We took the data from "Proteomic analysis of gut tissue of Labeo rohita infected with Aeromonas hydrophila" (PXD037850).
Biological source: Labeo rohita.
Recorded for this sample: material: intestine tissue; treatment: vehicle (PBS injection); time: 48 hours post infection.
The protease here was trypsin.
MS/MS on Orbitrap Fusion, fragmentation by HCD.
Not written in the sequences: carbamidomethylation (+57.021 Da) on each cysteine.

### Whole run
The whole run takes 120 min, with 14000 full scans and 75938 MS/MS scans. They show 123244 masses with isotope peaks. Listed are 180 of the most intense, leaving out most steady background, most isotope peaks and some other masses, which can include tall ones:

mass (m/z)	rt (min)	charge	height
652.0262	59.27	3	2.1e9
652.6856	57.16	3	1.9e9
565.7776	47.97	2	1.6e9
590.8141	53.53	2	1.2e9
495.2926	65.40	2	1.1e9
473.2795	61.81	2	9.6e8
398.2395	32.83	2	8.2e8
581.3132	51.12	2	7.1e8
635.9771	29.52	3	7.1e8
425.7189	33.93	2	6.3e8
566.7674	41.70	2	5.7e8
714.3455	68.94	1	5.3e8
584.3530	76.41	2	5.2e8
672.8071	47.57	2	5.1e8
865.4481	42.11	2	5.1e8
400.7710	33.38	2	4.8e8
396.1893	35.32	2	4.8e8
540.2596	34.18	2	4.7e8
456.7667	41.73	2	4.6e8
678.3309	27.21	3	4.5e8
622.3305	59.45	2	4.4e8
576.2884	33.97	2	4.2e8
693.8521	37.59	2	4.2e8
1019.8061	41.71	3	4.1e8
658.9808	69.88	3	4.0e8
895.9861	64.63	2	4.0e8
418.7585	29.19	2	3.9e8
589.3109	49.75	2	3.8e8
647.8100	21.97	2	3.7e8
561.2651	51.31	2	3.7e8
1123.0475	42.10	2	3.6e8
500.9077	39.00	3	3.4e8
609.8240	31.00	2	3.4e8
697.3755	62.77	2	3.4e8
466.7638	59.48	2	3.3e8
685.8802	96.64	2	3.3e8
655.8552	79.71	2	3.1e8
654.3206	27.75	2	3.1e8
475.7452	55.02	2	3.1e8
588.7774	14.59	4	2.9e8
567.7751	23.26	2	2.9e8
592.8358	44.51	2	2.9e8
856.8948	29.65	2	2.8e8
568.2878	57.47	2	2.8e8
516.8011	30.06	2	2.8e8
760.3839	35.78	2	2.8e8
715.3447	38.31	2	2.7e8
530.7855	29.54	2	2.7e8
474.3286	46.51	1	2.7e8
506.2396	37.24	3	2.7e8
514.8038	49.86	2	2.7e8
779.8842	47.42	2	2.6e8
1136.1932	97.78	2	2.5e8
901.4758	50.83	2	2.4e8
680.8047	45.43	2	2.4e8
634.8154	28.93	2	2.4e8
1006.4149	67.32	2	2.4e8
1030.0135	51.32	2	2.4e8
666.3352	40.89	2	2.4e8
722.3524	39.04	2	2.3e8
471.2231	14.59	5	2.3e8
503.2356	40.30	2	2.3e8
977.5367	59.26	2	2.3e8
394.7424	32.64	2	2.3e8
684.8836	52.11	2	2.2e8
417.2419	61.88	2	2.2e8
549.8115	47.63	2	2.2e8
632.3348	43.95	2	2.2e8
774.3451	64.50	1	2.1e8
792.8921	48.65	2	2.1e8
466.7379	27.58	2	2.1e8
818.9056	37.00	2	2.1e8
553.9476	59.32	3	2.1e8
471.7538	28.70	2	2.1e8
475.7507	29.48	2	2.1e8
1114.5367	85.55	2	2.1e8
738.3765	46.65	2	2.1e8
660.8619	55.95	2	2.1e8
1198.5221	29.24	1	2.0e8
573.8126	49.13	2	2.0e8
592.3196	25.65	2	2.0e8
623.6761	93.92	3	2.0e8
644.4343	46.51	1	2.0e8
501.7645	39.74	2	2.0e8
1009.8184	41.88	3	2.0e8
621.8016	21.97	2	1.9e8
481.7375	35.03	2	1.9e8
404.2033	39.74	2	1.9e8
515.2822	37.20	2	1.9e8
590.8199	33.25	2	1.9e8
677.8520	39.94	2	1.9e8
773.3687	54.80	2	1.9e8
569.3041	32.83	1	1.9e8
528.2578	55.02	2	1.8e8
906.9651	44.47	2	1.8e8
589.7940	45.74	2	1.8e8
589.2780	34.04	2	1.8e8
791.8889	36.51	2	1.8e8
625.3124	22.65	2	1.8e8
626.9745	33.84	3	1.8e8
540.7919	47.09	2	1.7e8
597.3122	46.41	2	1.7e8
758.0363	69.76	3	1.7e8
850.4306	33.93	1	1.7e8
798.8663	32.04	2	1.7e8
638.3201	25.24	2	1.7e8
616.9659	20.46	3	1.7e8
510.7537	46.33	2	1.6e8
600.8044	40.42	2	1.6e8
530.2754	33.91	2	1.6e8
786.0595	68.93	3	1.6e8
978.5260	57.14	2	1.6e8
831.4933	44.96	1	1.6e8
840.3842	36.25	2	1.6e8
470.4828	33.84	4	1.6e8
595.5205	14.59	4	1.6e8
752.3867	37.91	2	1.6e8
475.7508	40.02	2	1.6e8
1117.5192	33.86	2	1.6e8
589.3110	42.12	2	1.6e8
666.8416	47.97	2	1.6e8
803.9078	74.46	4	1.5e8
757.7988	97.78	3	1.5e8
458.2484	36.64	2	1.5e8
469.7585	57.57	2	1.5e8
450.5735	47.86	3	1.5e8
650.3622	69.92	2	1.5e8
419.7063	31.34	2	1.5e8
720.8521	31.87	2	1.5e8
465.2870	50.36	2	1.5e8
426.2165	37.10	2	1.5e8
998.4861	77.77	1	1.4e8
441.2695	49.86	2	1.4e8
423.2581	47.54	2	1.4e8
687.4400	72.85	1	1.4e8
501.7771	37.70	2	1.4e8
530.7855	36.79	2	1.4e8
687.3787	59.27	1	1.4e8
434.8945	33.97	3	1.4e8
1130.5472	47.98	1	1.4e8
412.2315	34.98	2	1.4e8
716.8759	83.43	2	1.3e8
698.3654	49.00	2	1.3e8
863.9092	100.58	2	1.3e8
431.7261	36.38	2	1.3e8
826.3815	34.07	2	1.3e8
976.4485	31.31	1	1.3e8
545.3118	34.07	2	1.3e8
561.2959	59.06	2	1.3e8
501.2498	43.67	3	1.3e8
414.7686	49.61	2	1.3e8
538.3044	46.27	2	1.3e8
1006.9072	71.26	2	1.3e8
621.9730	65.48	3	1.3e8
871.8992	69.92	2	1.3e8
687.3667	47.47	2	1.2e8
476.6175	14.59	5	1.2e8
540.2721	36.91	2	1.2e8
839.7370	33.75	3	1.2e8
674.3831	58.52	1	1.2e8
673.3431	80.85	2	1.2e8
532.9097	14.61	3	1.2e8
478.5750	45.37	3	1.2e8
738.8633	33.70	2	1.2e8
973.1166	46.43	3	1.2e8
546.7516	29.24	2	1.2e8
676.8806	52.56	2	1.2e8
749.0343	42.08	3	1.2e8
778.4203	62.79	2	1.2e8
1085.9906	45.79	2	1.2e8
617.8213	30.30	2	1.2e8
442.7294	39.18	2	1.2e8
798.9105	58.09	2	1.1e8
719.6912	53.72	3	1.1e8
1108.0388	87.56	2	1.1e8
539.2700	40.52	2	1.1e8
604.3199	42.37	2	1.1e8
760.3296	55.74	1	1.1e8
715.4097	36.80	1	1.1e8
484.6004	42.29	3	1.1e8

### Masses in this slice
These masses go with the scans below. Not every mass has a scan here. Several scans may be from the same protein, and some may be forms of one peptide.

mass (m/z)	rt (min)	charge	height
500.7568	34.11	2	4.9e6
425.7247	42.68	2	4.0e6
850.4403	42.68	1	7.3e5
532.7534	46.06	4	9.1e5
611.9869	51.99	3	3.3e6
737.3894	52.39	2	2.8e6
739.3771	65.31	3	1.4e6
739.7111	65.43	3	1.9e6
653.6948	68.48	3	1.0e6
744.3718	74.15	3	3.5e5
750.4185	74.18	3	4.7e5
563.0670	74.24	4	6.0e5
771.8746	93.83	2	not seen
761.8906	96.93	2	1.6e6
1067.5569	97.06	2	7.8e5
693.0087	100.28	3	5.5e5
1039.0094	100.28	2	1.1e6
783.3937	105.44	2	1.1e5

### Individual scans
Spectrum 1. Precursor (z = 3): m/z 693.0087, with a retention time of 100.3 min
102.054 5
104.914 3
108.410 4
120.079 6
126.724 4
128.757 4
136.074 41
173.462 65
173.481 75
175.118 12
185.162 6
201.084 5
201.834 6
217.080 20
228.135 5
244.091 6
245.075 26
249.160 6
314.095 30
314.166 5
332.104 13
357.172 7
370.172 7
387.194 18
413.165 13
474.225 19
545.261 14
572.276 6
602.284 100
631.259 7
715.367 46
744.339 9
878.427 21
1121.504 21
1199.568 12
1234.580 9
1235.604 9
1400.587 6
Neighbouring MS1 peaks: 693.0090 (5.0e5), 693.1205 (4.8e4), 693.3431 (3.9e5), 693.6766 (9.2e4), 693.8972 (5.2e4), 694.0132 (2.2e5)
Candidate: DESVAELVLNEYLGASPDR
Confidence in the match: 0.99
From: a variant or close relative of Fatty acyl-hydrolase medium chain-like isoform X4 (ROHU_025185, A0A498MTB8)
Annotation: imm(E) (102.054); imm(Y) (136.074); y1 (175.118); AE internal (201.084); a2 (217.080); NE internal (244.091); b2 (245.075); b3-H2O (314.095); AEL internal (314.166); b3 (332.104); LNE internal (357.172); y3-NH3 (370.172); y3 (387.194); b4-H2O (413.165); y4 (474.225); y5 (545.261); y6 (602.284); b6 (631.259); y7 (715.367); b7 (744.339); y8 (878.427); y10 (1121.504); b11 (1199.568); y11 (1234.580)

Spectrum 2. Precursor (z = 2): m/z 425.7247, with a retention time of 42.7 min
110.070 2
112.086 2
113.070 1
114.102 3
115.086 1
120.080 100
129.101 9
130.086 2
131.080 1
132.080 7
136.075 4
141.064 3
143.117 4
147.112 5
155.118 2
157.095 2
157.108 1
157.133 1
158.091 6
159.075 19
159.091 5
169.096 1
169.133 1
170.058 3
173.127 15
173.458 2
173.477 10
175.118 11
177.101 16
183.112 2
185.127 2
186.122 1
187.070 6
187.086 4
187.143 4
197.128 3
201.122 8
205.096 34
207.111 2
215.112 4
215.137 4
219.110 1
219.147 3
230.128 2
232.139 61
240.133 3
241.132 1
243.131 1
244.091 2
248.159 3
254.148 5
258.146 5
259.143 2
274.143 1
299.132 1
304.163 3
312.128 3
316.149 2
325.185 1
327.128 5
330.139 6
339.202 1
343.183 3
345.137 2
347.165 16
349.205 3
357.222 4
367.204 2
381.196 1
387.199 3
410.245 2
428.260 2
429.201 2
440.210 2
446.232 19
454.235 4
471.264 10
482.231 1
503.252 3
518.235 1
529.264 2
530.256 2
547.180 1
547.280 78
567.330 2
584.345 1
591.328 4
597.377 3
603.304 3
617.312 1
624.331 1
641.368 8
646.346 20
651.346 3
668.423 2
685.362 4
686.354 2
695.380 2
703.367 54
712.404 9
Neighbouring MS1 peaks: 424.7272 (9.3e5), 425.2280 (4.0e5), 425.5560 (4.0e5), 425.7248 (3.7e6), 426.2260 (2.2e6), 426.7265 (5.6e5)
Candidate: FGVTVDGR
Confidence in the match: 0.99
From: Fatty acyl-hydrolase medium chain-like isoform X4 (ROHU_025185, A0A498MTB8)
Annotation: imm(R-NH3) (112.086); imm(F) (120.080); GV-CO internal (129.101); GV internal (157.095); y1-H2O (157.108); y1-NH3 (158.091); VT-CO internal (173.127); y1 (175.118); a2 (177.101); VT-H2O internal (183.112); b2-H2O (187.086); VT internal (201.122); b2 (205.096); y2-NH3 (215.112); y2 (232.139); y5 2+ (274.143); b3 (304.163); TVD internal (316.149); y3-NH3 (330.139); y7-H2O 2+ (343.183); y3 (347.165); b4-H2O (387.199); y4-NH3 (429.201); y4 (446.232); y5-H2O (529.264); y5-NH3 (530.256); y5 (547.280); y6 (646.346); y7-H2O (685.362); y7 (703.367)

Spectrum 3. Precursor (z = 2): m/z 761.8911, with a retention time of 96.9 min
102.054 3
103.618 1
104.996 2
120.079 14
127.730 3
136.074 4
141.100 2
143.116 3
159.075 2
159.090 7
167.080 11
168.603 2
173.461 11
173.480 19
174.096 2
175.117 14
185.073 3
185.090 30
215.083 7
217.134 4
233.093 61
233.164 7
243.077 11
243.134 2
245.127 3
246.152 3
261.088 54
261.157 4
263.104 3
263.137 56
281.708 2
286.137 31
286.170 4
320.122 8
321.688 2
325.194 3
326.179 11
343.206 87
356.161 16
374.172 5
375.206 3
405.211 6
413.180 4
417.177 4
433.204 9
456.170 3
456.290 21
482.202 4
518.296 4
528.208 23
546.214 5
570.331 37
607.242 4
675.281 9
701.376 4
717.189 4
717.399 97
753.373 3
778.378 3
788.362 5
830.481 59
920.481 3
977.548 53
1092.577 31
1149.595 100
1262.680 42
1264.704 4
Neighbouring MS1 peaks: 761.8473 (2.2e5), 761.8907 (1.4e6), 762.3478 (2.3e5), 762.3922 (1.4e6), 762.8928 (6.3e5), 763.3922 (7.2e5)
Candidate: EMLGDFLFNIPAR
Confidence in the match: 0.99
From: Fatty acyl-hydrolase medium chain-like isoform X4 (ROHU_025185, A0A498MTB8)
Annotation: a1 (102.054); imm(F) (120.079); y1 (175.117); a2 (233.093); FL-CO internal (233.164); b2-H2O (243.077); y2 (246.152); b2 (261.088); FL internal (261.157); LGD internal (286.137); GDF internal (320.122); y3-H2O (325.194); y3-NH3 (326.179); y3 (343.206); b3-H2O (356.161); b3 (374.172); b4-H2O (413.180); MLGD internal (417.177); LGDF internal (433.204); y4 (456.290); b5-H2O (528.208); b5 (546.214); y5 (570.331); b6-H2O (675.281); y6 (717.399); precursor-NH3 2+ (753.373); b7-H2O (788.362); y7 (830.481); y8 (977.548); y9 (1092.577); y10 (1149.595); y11 (1262.680)

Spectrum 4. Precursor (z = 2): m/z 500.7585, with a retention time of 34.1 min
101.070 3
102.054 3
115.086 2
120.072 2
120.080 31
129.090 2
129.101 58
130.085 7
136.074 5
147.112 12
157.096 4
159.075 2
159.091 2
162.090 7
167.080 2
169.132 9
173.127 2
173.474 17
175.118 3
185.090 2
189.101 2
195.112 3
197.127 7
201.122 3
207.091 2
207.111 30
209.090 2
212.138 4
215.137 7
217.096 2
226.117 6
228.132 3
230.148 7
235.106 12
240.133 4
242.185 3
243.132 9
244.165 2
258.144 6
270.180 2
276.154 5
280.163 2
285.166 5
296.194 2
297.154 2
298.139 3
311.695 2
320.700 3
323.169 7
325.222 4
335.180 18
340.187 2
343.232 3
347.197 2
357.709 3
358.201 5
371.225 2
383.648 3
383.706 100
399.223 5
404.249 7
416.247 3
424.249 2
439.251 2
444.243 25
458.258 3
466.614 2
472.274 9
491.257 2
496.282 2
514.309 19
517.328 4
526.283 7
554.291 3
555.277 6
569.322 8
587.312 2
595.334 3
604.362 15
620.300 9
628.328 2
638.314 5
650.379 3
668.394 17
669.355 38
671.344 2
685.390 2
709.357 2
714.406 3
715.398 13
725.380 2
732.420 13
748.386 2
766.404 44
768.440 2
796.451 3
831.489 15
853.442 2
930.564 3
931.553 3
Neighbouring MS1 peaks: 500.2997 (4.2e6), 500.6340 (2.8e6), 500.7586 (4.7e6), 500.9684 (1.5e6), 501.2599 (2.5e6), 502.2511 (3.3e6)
Candidate: FSPPQPAEK
Confidence in the match: 0.99
From: Fatty acyl-hydrolase medium chain-like isoform X4 (ROHU_025185, A0A498MTB8)
Annotation: imm(Q) (101.070); imm(E) (102.054); imm(F) (120.080); y1-H2O (129.101); y1-NH3 (130.085); y1 (147.112); SP-CO internal (157.096); SP-H2O internal (167.080); SP internal (185.090); PP internal (195.112); a2 (207.111); b2-H2O (217.096); PQ internal (226.117); b2 (235.106); y2-H2O (258.144); y2 (276.154); QPA internal (297.154); PAE internal (298.139); PPQ internal (323.169); y6 2+ (335.180); y7 2+ (383.706); y4 (444.243); PPQPA internal (491.257); y5-H2O (554.291); y5-NH3 (555.277); PPQPAE internal (620.300); y6 (669.355); y7-H2O (748.386); y7 (766.404); y8 (853.442)

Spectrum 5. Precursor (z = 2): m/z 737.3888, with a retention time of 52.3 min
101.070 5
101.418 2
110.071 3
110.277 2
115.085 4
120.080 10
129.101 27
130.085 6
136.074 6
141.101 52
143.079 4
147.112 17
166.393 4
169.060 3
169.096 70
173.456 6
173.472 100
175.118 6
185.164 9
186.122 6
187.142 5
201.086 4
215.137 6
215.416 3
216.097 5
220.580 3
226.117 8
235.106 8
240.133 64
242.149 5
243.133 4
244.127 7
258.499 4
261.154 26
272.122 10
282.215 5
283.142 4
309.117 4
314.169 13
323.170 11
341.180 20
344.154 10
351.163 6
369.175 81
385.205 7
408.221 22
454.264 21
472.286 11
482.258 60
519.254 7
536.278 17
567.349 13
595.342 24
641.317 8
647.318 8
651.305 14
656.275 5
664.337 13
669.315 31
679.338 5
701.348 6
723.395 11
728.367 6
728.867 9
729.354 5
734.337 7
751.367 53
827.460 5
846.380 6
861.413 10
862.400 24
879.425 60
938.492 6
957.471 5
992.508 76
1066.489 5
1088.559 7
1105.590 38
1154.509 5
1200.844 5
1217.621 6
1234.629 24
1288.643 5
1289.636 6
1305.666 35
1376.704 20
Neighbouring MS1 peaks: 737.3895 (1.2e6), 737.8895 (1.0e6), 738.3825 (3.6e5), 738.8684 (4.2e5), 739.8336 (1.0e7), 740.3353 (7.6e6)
Candidate: PAAELLQSQQFNK
Confidence in the match: 0.99
From: Fatty acyl-hydrolase medium chain-like isoform X4 (ROHU_025185, A0A498MTB8)
Annotation: imm(Q) (101.070); AA-CO internal (115.085); imm(F) (120.080); y1-H2O (129.101); y1-NH3 (130.085); a2 (141.101); AA internal (143.079); y1 (147.112); b2 (169.096); AE internal (201.086); EL-CO internal (215.137); QS internal (216.097); b3 (240.133); LQ internal (242.149); EL internal (243.133); y2-NH3 (244.127); y2 (261.154); AAE internal (272.122); AEL internal (314.169); a4 (341.180); QSQ internal (344.154); b4-H2O (351.163); b4 (369.175); AAEL internal (385.205); y3 (408.221); a5 (454.264); b5 (482.258); y4-NH3 (519.254); y4 (536.278); a6 (567.349); b6 (595.342); y5 (664.337); b7 (723.395); precursor-NH3 2+ (728.867); y6-NH3 (734.337); y6 (751.367); y7-H2O (861.413); y7-NH3 (862.400); y7 (879.425); b9 (938.492); y8 (992.508); y9-NH3 (1088.559); y9 (1105.590); y10 (1234.629); y11-NH3 (1288.643); y11-NH3 M+1 (1289.636); y11 (1305.666); y12 (1376.704)

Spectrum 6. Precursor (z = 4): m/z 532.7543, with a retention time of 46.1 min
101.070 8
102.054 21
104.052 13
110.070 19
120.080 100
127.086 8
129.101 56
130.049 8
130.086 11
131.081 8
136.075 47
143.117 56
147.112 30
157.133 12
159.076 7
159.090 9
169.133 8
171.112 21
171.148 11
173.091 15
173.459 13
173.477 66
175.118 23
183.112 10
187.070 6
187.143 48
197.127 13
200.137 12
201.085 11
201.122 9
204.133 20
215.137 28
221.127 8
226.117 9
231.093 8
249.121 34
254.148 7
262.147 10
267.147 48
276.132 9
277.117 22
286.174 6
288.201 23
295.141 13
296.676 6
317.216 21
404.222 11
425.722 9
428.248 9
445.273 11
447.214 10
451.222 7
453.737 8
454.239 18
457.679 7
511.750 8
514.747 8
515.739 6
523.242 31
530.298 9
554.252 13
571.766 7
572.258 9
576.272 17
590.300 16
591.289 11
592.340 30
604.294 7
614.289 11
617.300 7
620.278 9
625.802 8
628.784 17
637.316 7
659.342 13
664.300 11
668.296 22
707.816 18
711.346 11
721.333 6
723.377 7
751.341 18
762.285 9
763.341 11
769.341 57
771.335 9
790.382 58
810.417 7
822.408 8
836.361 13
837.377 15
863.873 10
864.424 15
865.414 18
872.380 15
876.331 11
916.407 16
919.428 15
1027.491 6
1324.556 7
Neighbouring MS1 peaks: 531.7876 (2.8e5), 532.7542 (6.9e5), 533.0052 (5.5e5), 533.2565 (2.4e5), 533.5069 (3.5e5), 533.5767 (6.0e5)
Candidate: AVTLAEESANDYIHHNTDK
Confidence in the match: 0.99
From: Phosphoinositide phospholipase C (ROHU_007317, A0A498LKF5)
Annotation: imm(E) (102.054); imm(H) (110.070); y1-H2O (129.101); y1-NH3 (130.086); imm(Y) (136.075); a2 (143.117); y1 (147.112); b2 (171.112); y3-H2O 2+ (173.091); b3-H2O (254.148); TLA internal (286.174); y9 2+ (571.766); y5 (614.289); y10-NH3 2+ (620.278); y10 2+ (628.784); y11 2+ (664.300); y12 2+ (707.816); y6 (751.341); y13-H2O 2+ (763.341); y15-NH3 2+ (863.873); y7 (864.424); y15 2+ (872.380); y8 (1027.491)
Probable second peptide in the scan: FFTNYESR, charge 2, m/z 532.25; its peaks: y1 (175.118); y2 (262.147); b2 (295.141); y4 (554.252); y5 (668.296); y6 (769.341); y7 (916.407)

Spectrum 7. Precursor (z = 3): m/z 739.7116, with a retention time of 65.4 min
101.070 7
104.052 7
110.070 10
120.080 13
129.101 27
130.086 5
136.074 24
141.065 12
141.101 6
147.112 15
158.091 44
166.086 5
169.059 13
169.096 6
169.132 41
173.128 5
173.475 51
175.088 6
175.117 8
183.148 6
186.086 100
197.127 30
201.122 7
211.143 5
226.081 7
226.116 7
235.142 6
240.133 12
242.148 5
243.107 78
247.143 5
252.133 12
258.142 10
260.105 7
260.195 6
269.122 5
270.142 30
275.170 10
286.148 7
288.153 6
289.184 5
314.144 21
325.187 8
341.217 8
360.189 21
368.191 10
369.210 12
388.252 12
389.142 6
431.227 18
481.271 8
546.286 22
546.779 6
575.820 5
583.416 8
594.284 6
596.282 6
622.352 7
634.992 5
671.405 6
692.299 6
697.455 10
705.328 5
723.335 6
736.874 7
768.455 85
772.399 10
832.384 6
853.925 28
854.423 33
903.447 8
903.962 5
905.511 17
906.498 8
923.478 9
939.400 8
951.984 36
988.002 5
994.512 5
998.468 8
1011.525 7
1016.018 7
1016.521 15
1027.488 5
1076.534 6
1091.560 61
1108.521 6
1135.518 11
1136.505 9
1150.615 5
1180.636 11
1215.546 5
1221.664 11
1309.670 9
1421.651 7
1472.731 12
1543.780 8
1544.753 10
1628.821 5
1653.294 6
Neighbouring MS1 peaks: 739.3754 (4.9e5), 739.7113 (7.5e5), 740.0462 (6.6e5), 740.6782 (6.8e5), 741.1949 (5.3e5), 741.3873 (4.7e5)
Candidate: NAGAPVYAYEFQHPPSVLQK at M+1
Confidence in the match: 0.99
From: Fatty acyl-hydrolase medium chain-like isoform X4 (ROHU_025185, A0A498MTB8)
Annotation: imm(Q) (101.070); imm(H) (110.070); imm(F) (120.080); y1-H2O (129.101); y1-NH3 (130.086); imm(Y) (136.074); AP-CO internal (141.101); y1 (147.112); a2 (158.091); b2-NH3 (169.059); AP internal (169.096); PV-CO internal (169.132); b2 (186.086); PV internal (197.127); b3-NH3 (226.081); GAP internal (226.116); LQ internal (242.148); b3 (243.107); y2-NH3 (258.142); y2 (275.170); a4 (286.148); b4 (314.144); GAPV internal (325.187); VLQ internal (341.217); PVY internal (360.189); y3 (388.252); APVY internal (431.227); PVYAY internal (594.284); PPSVLQ internal (622.352); y6 (671.405); y12 2+ (736.874); y7 (768.455); y13 2+ (772.399); y14 2+ (853.925); y14 2+ M+1 (854.423); y8 (905.511); y16 2+ (951.984); y18 2+ (1016.018); y18 2+ M+1 (1016.521); y10 (1180.636); y11 (1309.670); y12 (1472.731); y13 (1543.780)

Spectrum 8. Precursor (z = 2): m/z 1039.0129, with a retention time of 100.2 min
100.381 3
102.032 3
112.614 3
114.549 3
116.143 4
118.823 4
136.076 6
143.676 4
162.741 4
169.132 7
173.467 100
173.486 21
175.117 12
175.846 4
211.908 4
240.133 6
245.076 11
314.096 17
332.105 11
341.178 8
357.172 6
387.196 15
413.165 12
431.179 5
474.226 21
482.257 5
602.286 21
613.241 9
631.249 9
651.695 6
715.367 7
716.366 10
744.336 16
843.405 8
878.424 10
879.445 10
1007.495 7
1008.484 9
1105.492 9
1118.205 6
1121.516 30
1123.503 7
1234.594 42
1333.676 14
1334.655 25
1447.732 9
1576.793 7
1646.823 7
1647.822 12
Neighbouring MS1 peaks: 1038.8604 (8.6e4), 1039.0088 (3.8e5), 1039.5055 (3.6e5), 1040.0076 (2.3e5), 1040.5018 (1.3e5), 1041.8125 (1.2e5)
The same neutral mass as scan 1, in a different charge state and at about the same time. Recurring here: that scan's y1, y3, y4, y6, y7, y8, y10 and y11.
Candidate: DESVAELVLNEYLGASPDR
Confidence in the match: 0.99
From: a variant or close relative of Fatty acyl-hydrolase medium chain-like isoform X4 (ROHU_025185, A0A498MTB8)
Annotation: imm(Y) (136.076); y1 (175.117); b2 (245.076); b3-H2O (314.096); b3 (332.105); LNE internal (357.172); y3 (387.196); b4-H2O (413.165); b4 (431.179); y4 (474.226); y6 (602.286); b6-H2O (613.241); b6 (631.249); y7 (715.367); b7 (744.336); b8 (843.405); y8 (878.424); y10 (1121.516); y11 (1234.594); y12 (1333.676); y15 (1646.823); y15 M+1 (1647.822)

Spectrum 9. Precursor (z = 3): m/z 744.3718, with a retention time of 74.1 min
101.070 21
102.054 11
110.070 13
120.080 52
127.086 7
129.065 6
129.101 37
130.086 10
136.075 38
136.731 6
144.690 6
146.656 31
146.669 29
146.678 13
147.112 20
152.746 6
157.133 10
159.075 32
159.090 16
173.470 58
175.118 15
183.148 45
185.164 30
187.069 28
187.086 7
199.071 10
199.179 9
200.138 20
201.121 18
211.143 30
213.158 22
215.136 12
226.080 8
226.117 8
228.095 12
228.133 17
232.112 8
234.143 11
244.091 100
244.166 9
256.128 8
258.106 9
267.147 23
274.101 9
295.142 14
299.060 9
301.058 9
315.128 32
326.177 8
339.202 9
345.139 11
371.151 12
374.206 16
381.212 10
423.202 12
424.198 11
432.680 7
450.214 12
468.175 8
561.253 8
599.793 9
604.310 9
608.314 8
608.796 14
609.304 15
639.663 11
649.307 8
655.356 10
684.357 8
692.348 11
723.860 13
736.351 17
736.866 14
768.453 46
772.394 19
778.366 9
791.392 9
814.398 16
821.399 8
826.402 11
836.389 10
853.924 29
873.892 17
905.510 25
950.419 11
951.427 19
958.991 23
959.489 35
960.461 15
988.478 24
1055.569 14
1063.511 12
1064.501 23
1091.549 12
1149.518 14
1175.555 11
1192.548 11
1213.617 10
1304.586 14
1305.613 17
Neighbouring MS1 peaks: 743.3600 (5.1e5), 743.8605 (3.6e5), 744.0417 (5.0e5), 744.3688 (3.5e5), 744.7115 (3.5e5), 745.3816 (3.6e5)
Candidate: DAGAPIYAYEFQHPPSVLQK
Confidence in the match: 0.90
From: Fatty acyl-hydrolase medium chain-like isoform X4 (ROHU_025185, A0A498MTB8)
Annotation: imm(Q) (101.070); imm(E) (102.054); imm(H) (110.070); imm(F) (120.080); y1-H2O (129.101); y1-NH3 (130.086); imm(Y) (136.075); y1 (147.112); a2 (159.075); b2 (187.069); b3-H2O (226.080); GAP internal (226.117); b3 (244.091); y4 2+ (244.166); b4 (315.128); GAPI internal (339.202); PIY internal (374.206); PPSV internal (381.212); y12 2+ (736.866); y7 (768.453); y13 2+ (772.394); y14 2+ (853.924); y8 (905.510); y16 2+ (958.991); y16 2+ M+1 (959.489)

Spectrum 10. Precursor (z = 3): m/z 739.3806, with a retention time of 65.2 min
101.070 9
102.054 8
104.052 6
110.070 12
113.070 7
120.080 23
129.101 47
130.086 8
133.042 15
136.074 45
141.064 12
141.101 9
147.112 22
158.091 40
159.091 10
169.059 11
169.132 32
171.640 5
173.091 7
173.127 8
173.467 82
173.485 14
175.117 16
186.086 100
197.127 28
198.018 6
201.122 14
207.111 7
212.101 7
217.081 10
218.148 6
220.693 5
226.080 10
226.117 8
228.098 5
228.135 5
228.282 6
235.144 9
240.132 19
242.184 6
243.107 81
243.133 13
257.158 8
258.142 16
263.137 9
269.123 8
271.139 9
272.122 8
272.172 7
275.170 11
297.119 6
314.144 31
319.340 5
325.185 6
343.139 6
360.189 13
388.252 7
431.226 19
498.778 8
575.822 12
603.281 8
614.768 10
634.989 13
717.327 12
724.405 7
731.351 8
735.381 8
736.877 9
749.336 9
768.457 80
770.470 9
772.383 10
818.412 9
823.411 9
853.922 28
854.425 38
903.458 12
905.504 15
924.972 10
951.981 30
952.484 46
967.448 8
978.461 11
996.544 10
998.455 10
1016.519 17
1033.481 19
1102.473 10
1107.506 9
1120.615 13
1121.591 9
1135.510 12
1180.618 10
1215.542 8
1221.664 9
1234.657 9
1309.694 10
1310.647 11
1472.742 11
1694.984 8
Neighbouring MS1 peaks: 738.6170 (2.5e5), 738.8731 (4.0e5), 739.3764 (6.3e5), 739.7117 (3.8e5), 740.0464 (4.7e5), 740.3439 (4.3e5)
Candidate: NAGAPVYAYEFQHPPSVLQK
Confidence in the match: 0.90
From: Fatty acyl-hydrolase medium chain-like isoform X4 (ROHU_025185, A0A498MTB8)
Annotation: imm(Q) (101.070); imm(E) (102.054); imm(H) (110.070); imm(F) (120.080); y1-H2O (129.101); y1-NH3 (130.086); imm(Y) (136.074); y1 (147.112); a2 (158.091); b2-NH3 (169.059); PV-CO internal (169.132); b2 (186.086); PV internal (197.127); b3-NH3 (226.080); GAP internal (226.117); VY-CO internal (235.144); b3 (243.107); y2-H2O (257.158); y2-NH3 (258.142); VY internal (263.137); y2 (275.170); b4-NH3 (297.119); b4 (314.144); GAPV internal (325.185); PVY internal (360.189); y3 (388.252); APVY internal (431.226); y12 2+ (736.877); y7 (768.457); y14 2+ (853.922); y14 2+ M+1 (854.425); y15 2+ (903.458); y16 2+ (951.981); y16 2+ M+1 (952.484); y12 (1472.742)

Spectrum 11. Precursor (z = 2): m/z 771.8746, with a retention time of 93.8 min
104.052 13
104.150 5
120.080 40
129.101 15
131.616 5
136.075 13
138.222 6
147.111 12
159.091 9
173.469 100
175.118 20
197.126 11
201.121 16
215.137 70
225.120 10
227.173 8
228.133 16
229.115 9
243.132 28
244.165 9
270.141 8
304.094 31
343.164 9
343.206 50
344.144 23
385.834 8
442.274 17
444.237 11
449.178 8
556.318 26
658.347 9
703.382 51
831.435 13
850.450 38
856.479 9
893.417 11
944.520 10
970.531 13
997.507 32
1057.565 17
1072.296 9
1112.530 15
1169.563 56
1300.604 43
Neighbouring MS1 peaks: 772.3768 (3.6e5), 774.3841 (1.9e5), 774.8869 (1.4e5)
Candidate: EIMGDFFFNVPAR
Confidence in the match: 0.99
From: Fatty acyl-hydrolase medium chain-like isoform X4 (ROHU_025185, A0A498MTB8)
Annotation: imm(M) (104.052); imm(F) (120.080); y1 (175.118); VP internal (197.126); a2 (215.137); b2-H2O (225.120); b2 (243.132); MGD internal (304.094); y3 (343.206); y4 (442.274); y5 (556.318); y6 (703.382); y7 (850.450); y10 (1169.563); y11 (1300.604)

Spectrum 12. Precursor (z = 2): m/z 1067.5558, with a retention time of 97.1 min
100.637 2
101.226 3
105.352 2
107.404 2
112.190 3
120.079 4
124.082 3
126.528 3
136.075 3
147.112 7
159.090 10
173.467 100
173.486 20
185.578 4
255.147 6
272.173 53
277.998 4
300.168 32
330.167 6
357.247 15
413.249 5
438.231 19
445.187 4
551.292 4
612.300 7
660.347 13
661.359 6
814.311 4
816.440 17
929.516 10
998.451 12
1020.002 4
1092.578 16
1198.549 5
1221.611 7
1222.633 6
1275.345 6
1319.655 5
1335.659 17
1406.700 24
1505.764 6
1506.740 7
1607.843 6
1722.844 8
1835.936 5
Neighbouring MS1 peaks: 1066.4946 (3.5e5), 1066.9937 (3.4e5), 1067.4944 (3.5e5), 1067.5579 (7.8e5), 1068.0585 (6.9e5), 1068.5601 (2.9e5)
Candidate: WIIDTVANEYLGVTSDPIK
Confidence in the match: 0.99
From: Fatty acyl-hydrolase medium chain-like isoform X4 (ROHU_025185, A0A498MTB8)
Annotation: imm(Y) (136.075); y1 (147.112); imm(W) (159.090); a2 (272.173); b2 (300.168); y3 (357.247); b3 (413.249); y6 (660.347); y8 (816.440); y9 (929.516); y10 (1092.578); y11 (1221.611); y12 (1335.659); y13 (1406.700); y14 (1505.764)

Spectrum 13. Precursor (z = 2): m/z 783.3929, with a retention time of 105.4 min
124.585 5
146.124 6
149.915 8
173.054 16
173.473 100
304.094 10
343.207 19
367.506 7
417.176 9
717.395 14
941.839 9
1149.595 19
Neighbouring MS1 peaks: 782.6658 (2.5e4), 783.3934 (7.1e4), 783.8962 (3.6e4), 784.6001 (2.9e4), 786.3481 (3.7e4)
Candidate: (carb)-EMLGDFLFNIPAR
Confidence in the match: 0.40
From: Fatty acyl-hydrolase medium chain-like isoform X4 (ROHU_025185, A0A498MTB8), if the peptide is right
Annotation: b1 (173.054); b2 (304.094); y3 (343.207); b3 (417.176); y6 (717.395); y10 (1149.595)

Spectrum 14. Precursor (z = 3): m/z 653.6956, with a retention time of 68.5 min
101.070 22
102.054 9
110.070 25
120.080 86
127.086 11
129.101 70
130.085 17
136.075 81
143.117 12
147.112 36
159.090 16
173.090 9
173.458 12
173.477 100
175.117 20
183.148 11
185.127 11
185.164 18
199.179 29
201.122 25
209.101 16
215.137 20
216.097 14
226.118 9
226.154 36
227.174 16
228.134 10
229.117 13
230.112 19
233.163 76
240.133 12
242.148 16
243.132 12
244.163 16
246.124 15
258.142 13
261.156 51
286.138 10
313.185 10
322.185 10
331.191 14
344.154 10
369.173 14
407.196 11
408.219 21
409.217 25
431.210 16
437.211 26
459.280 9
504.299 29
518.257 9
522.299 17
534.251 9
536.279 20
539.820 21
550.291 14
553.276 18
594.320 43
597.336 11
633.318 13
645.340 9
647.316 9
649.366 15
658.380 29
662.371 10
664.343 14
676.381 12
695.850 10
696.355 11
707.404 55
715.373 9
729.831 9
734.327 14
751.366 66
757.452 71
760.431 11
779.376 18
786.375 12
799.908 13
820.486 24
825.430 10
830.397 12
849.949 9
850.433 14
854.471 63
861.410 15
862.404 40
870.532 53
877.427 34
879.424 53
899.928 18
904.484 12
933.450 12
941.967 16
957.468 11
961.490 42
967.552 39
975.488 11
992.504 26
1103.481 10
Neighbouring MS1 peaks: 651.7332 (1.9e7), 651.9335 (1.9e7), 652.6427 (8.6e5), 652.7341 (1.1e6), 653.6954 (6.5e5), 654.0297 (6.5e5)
Against scan 5, this peptide measures about 485.30 Da heavier. Shared peaks include that scan's y1, y3, y4, y5, y6, y7 and y8. Moved by the same mass: that scan's b4 to 854.471 (b8 here), b5 to 967.552 (b9 here).
Candidate: FLPKPAAELLQSQQFNK
Confidence in the match: 0.99
From: Fatty acyl-hydrolase medium chain-like isoform X4 (ROHU_025185, A0A498MTB8)
Annotation: imm(Q) (101.070); imm(E) (102.054); imm(F) (120.080); y1-H2O (129.101); y1-NH3 (130.085); y1 (147.112); a2 (233.163); PAA internal (240.133); b2 (261.156); QSQ internal (344.154); PAAE internal (369.173); y3 (408.219); y7-H2O 2+ (431.210); y4 (536.279); PKPAAE internal (594.320); y5-NH3 (647.316); y5 (664.343); y6 (751.366); b15 2+ (849.949); b8 (854.471); y7-H2O (861.410); y7-NH3 (862.404); y7 (879.424); b9 (967.552); y8-NH3 (975.488); y8 (992.504)

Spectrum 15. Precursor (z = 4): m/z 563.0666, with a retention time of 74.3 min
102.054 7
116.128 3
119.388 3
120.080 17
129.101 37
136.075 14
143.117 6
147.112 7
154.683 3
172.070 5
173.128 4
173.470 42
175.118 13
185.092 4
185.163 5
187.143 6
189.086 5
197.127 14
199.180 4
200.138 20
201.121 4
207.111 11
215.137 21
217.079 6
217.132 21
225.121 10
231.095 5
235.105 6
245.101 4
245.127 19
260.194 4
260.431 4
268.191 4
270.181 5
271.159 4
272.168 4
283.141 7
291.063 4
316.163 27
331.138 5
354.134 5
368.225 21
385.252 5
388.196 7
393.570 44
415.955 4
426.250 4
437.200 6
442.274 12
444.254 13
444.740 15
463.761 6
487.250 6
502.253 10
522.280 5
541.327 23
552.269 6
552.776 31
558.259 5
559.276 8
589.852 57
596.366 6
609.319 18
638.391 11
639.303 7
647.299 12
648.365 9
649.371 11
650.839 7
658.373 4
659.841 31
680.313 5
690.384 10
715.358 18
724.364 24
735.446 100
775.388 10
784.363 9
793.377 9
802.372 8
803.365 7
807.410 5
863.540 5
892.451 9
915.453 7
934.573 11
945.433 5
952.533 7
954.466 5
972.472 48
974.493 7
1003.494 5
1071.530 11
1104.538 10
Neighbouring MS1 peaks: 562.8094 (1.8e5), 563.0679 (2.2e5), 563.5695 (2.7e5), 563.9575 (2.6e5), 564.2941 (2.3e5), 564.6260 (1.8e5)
Candidate: DTVVHSYLGVPFAKPPVGPLR
Confidence in the match: 0.99
From: Fatty acyl-hydrolase medium chain-like isoform X4 (ROHU_025185, A0A498MTB8)
Annotation: imm(F) (120.080); imm(Y) (136.075); y1 (175.118); a2 (189.086); b2 (217.079); LGV internal (270.181); PFA internal (316.163); y7 2+ (368.225); y3 (385.252); y11 3+ (393.570); y4 (442.274); PFAK internal (444.254); y10 2+ (541.327); b5 (552.269); y11 2+ (589.852); y6 (638.391); b6 (639.303); y7 (735.446); b7-H2O (784.363); b7 (802.372); y8 (863.540); b8 (915.453); y9 (934.573); b9-H2O (954.466); b9 (972.472); b10 (1071.530)
Probable second peptide in the scan: ELETLTDLKDELDR, charge 3, m/z 563.96; its peaks: y5 (647.299); y6 (775.388); y8 (1003.494); y9 (1104.538)

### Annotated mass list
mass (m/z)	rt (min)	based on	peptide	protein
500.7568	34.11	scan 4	FSPPQPAEK	Fatty acyl-hydrolase medium chain-like isoform X4 (A0A498MTB8)
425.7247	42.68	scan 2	FGVTVDGR	Fatty acyl-hydrolase medium chain-like isoform X4 (A0A498MTB8)
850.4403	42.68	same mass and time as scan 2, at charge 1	FGVTVDGR	Fatty acyl-hydrolase medium chain-like isoform X4 (A0A498MTB8)
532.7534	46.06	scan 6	AVTLAEESANDYIHHNTDK	Phosphoinositide phospholipase C (A0A498LKF5)
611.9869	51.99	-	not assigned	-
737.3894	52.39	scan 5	PAAELLQSQQFNK	Fatty acyl-hydrolase medium chain-like isoform X4 (A0A498MTB8)
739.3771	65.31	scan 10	NAGAPVYAYEFQHPPSVLQK	Fatty acyl-hydrolase medium chain-like isoform X4 (A0A498MTB8)
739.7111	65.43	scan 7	NAGAPVYAYEFQHPPSVLQK at M+1	Fatty acyl-hydrolase medium chain-like isoform X4 (A0A498MTB8)
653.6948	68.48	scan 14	FLPKPAAELLQSQQFNK	Fatty acyl-hydrolase medium chain-like isoform X4 (A0A498MTB8)
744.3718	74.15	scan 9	DAGAPIYAYEFQHPPSVLQK	Fatty acyl-hydrolase medium chain-like isoform X4 (A0A498MTB8)
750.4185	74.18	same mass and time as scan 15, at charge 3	DTVVHSYLGVPFAKPPVGPLR	Fatty acyl-hydrolase medium chain-like isoform X4 (A0A498MTB8)
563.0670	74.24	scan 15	DTVVHSYLGVPFAKPPVGPLR	Fatty acyl-hydrolase medium chain-like isoform X4 (A0A498MTB8)
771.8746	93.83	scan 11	EIMGDFFFNVPAR	Fatty acyl-hydrolase medium chain-like isoform X4 (A0A498MTB8)
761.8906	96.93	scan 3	EMLGDFLFNIPAR	Fatty acyl-hydrolase medium chain-like isoform X4 (A0A498MTB8)
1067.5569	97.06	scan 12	WIIDTVANEYLGVTSDPIK	Fatty acyl-hydrolase medium chain-like isoform X4 (A0A498MTB8)
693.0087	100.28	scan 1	DESVAELVLNEYLGASPDR	a variant or close relative of Fatty acyl-hydrolase medium chain-like isoform X4 (A0A498MTB8)
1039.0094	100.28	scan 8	DESVAELVLNEYLGASPDR	a variant or close relative of Fatty acyl-hydrolase medium chain-like isoform X4 (A0A498MTB8)
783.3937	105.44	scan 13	(carb)-EMLGDFLFNIPAR (only a guess)	Fatty acyl-hydrolase medium chain-like isoform X4 (A0A498MTB8), if the peptide is right

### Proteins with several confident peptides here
- Scans 1, 2, 3, 4, 5, 7, 8, 9, 10, 11, 12, 14 and 15: 11 peptides of Fatty acyl-hydrolase medium chain-like isoform X4 (ROHU_025185, A0A498MTB8) or of its close relatives. Scan 13 may belong here too.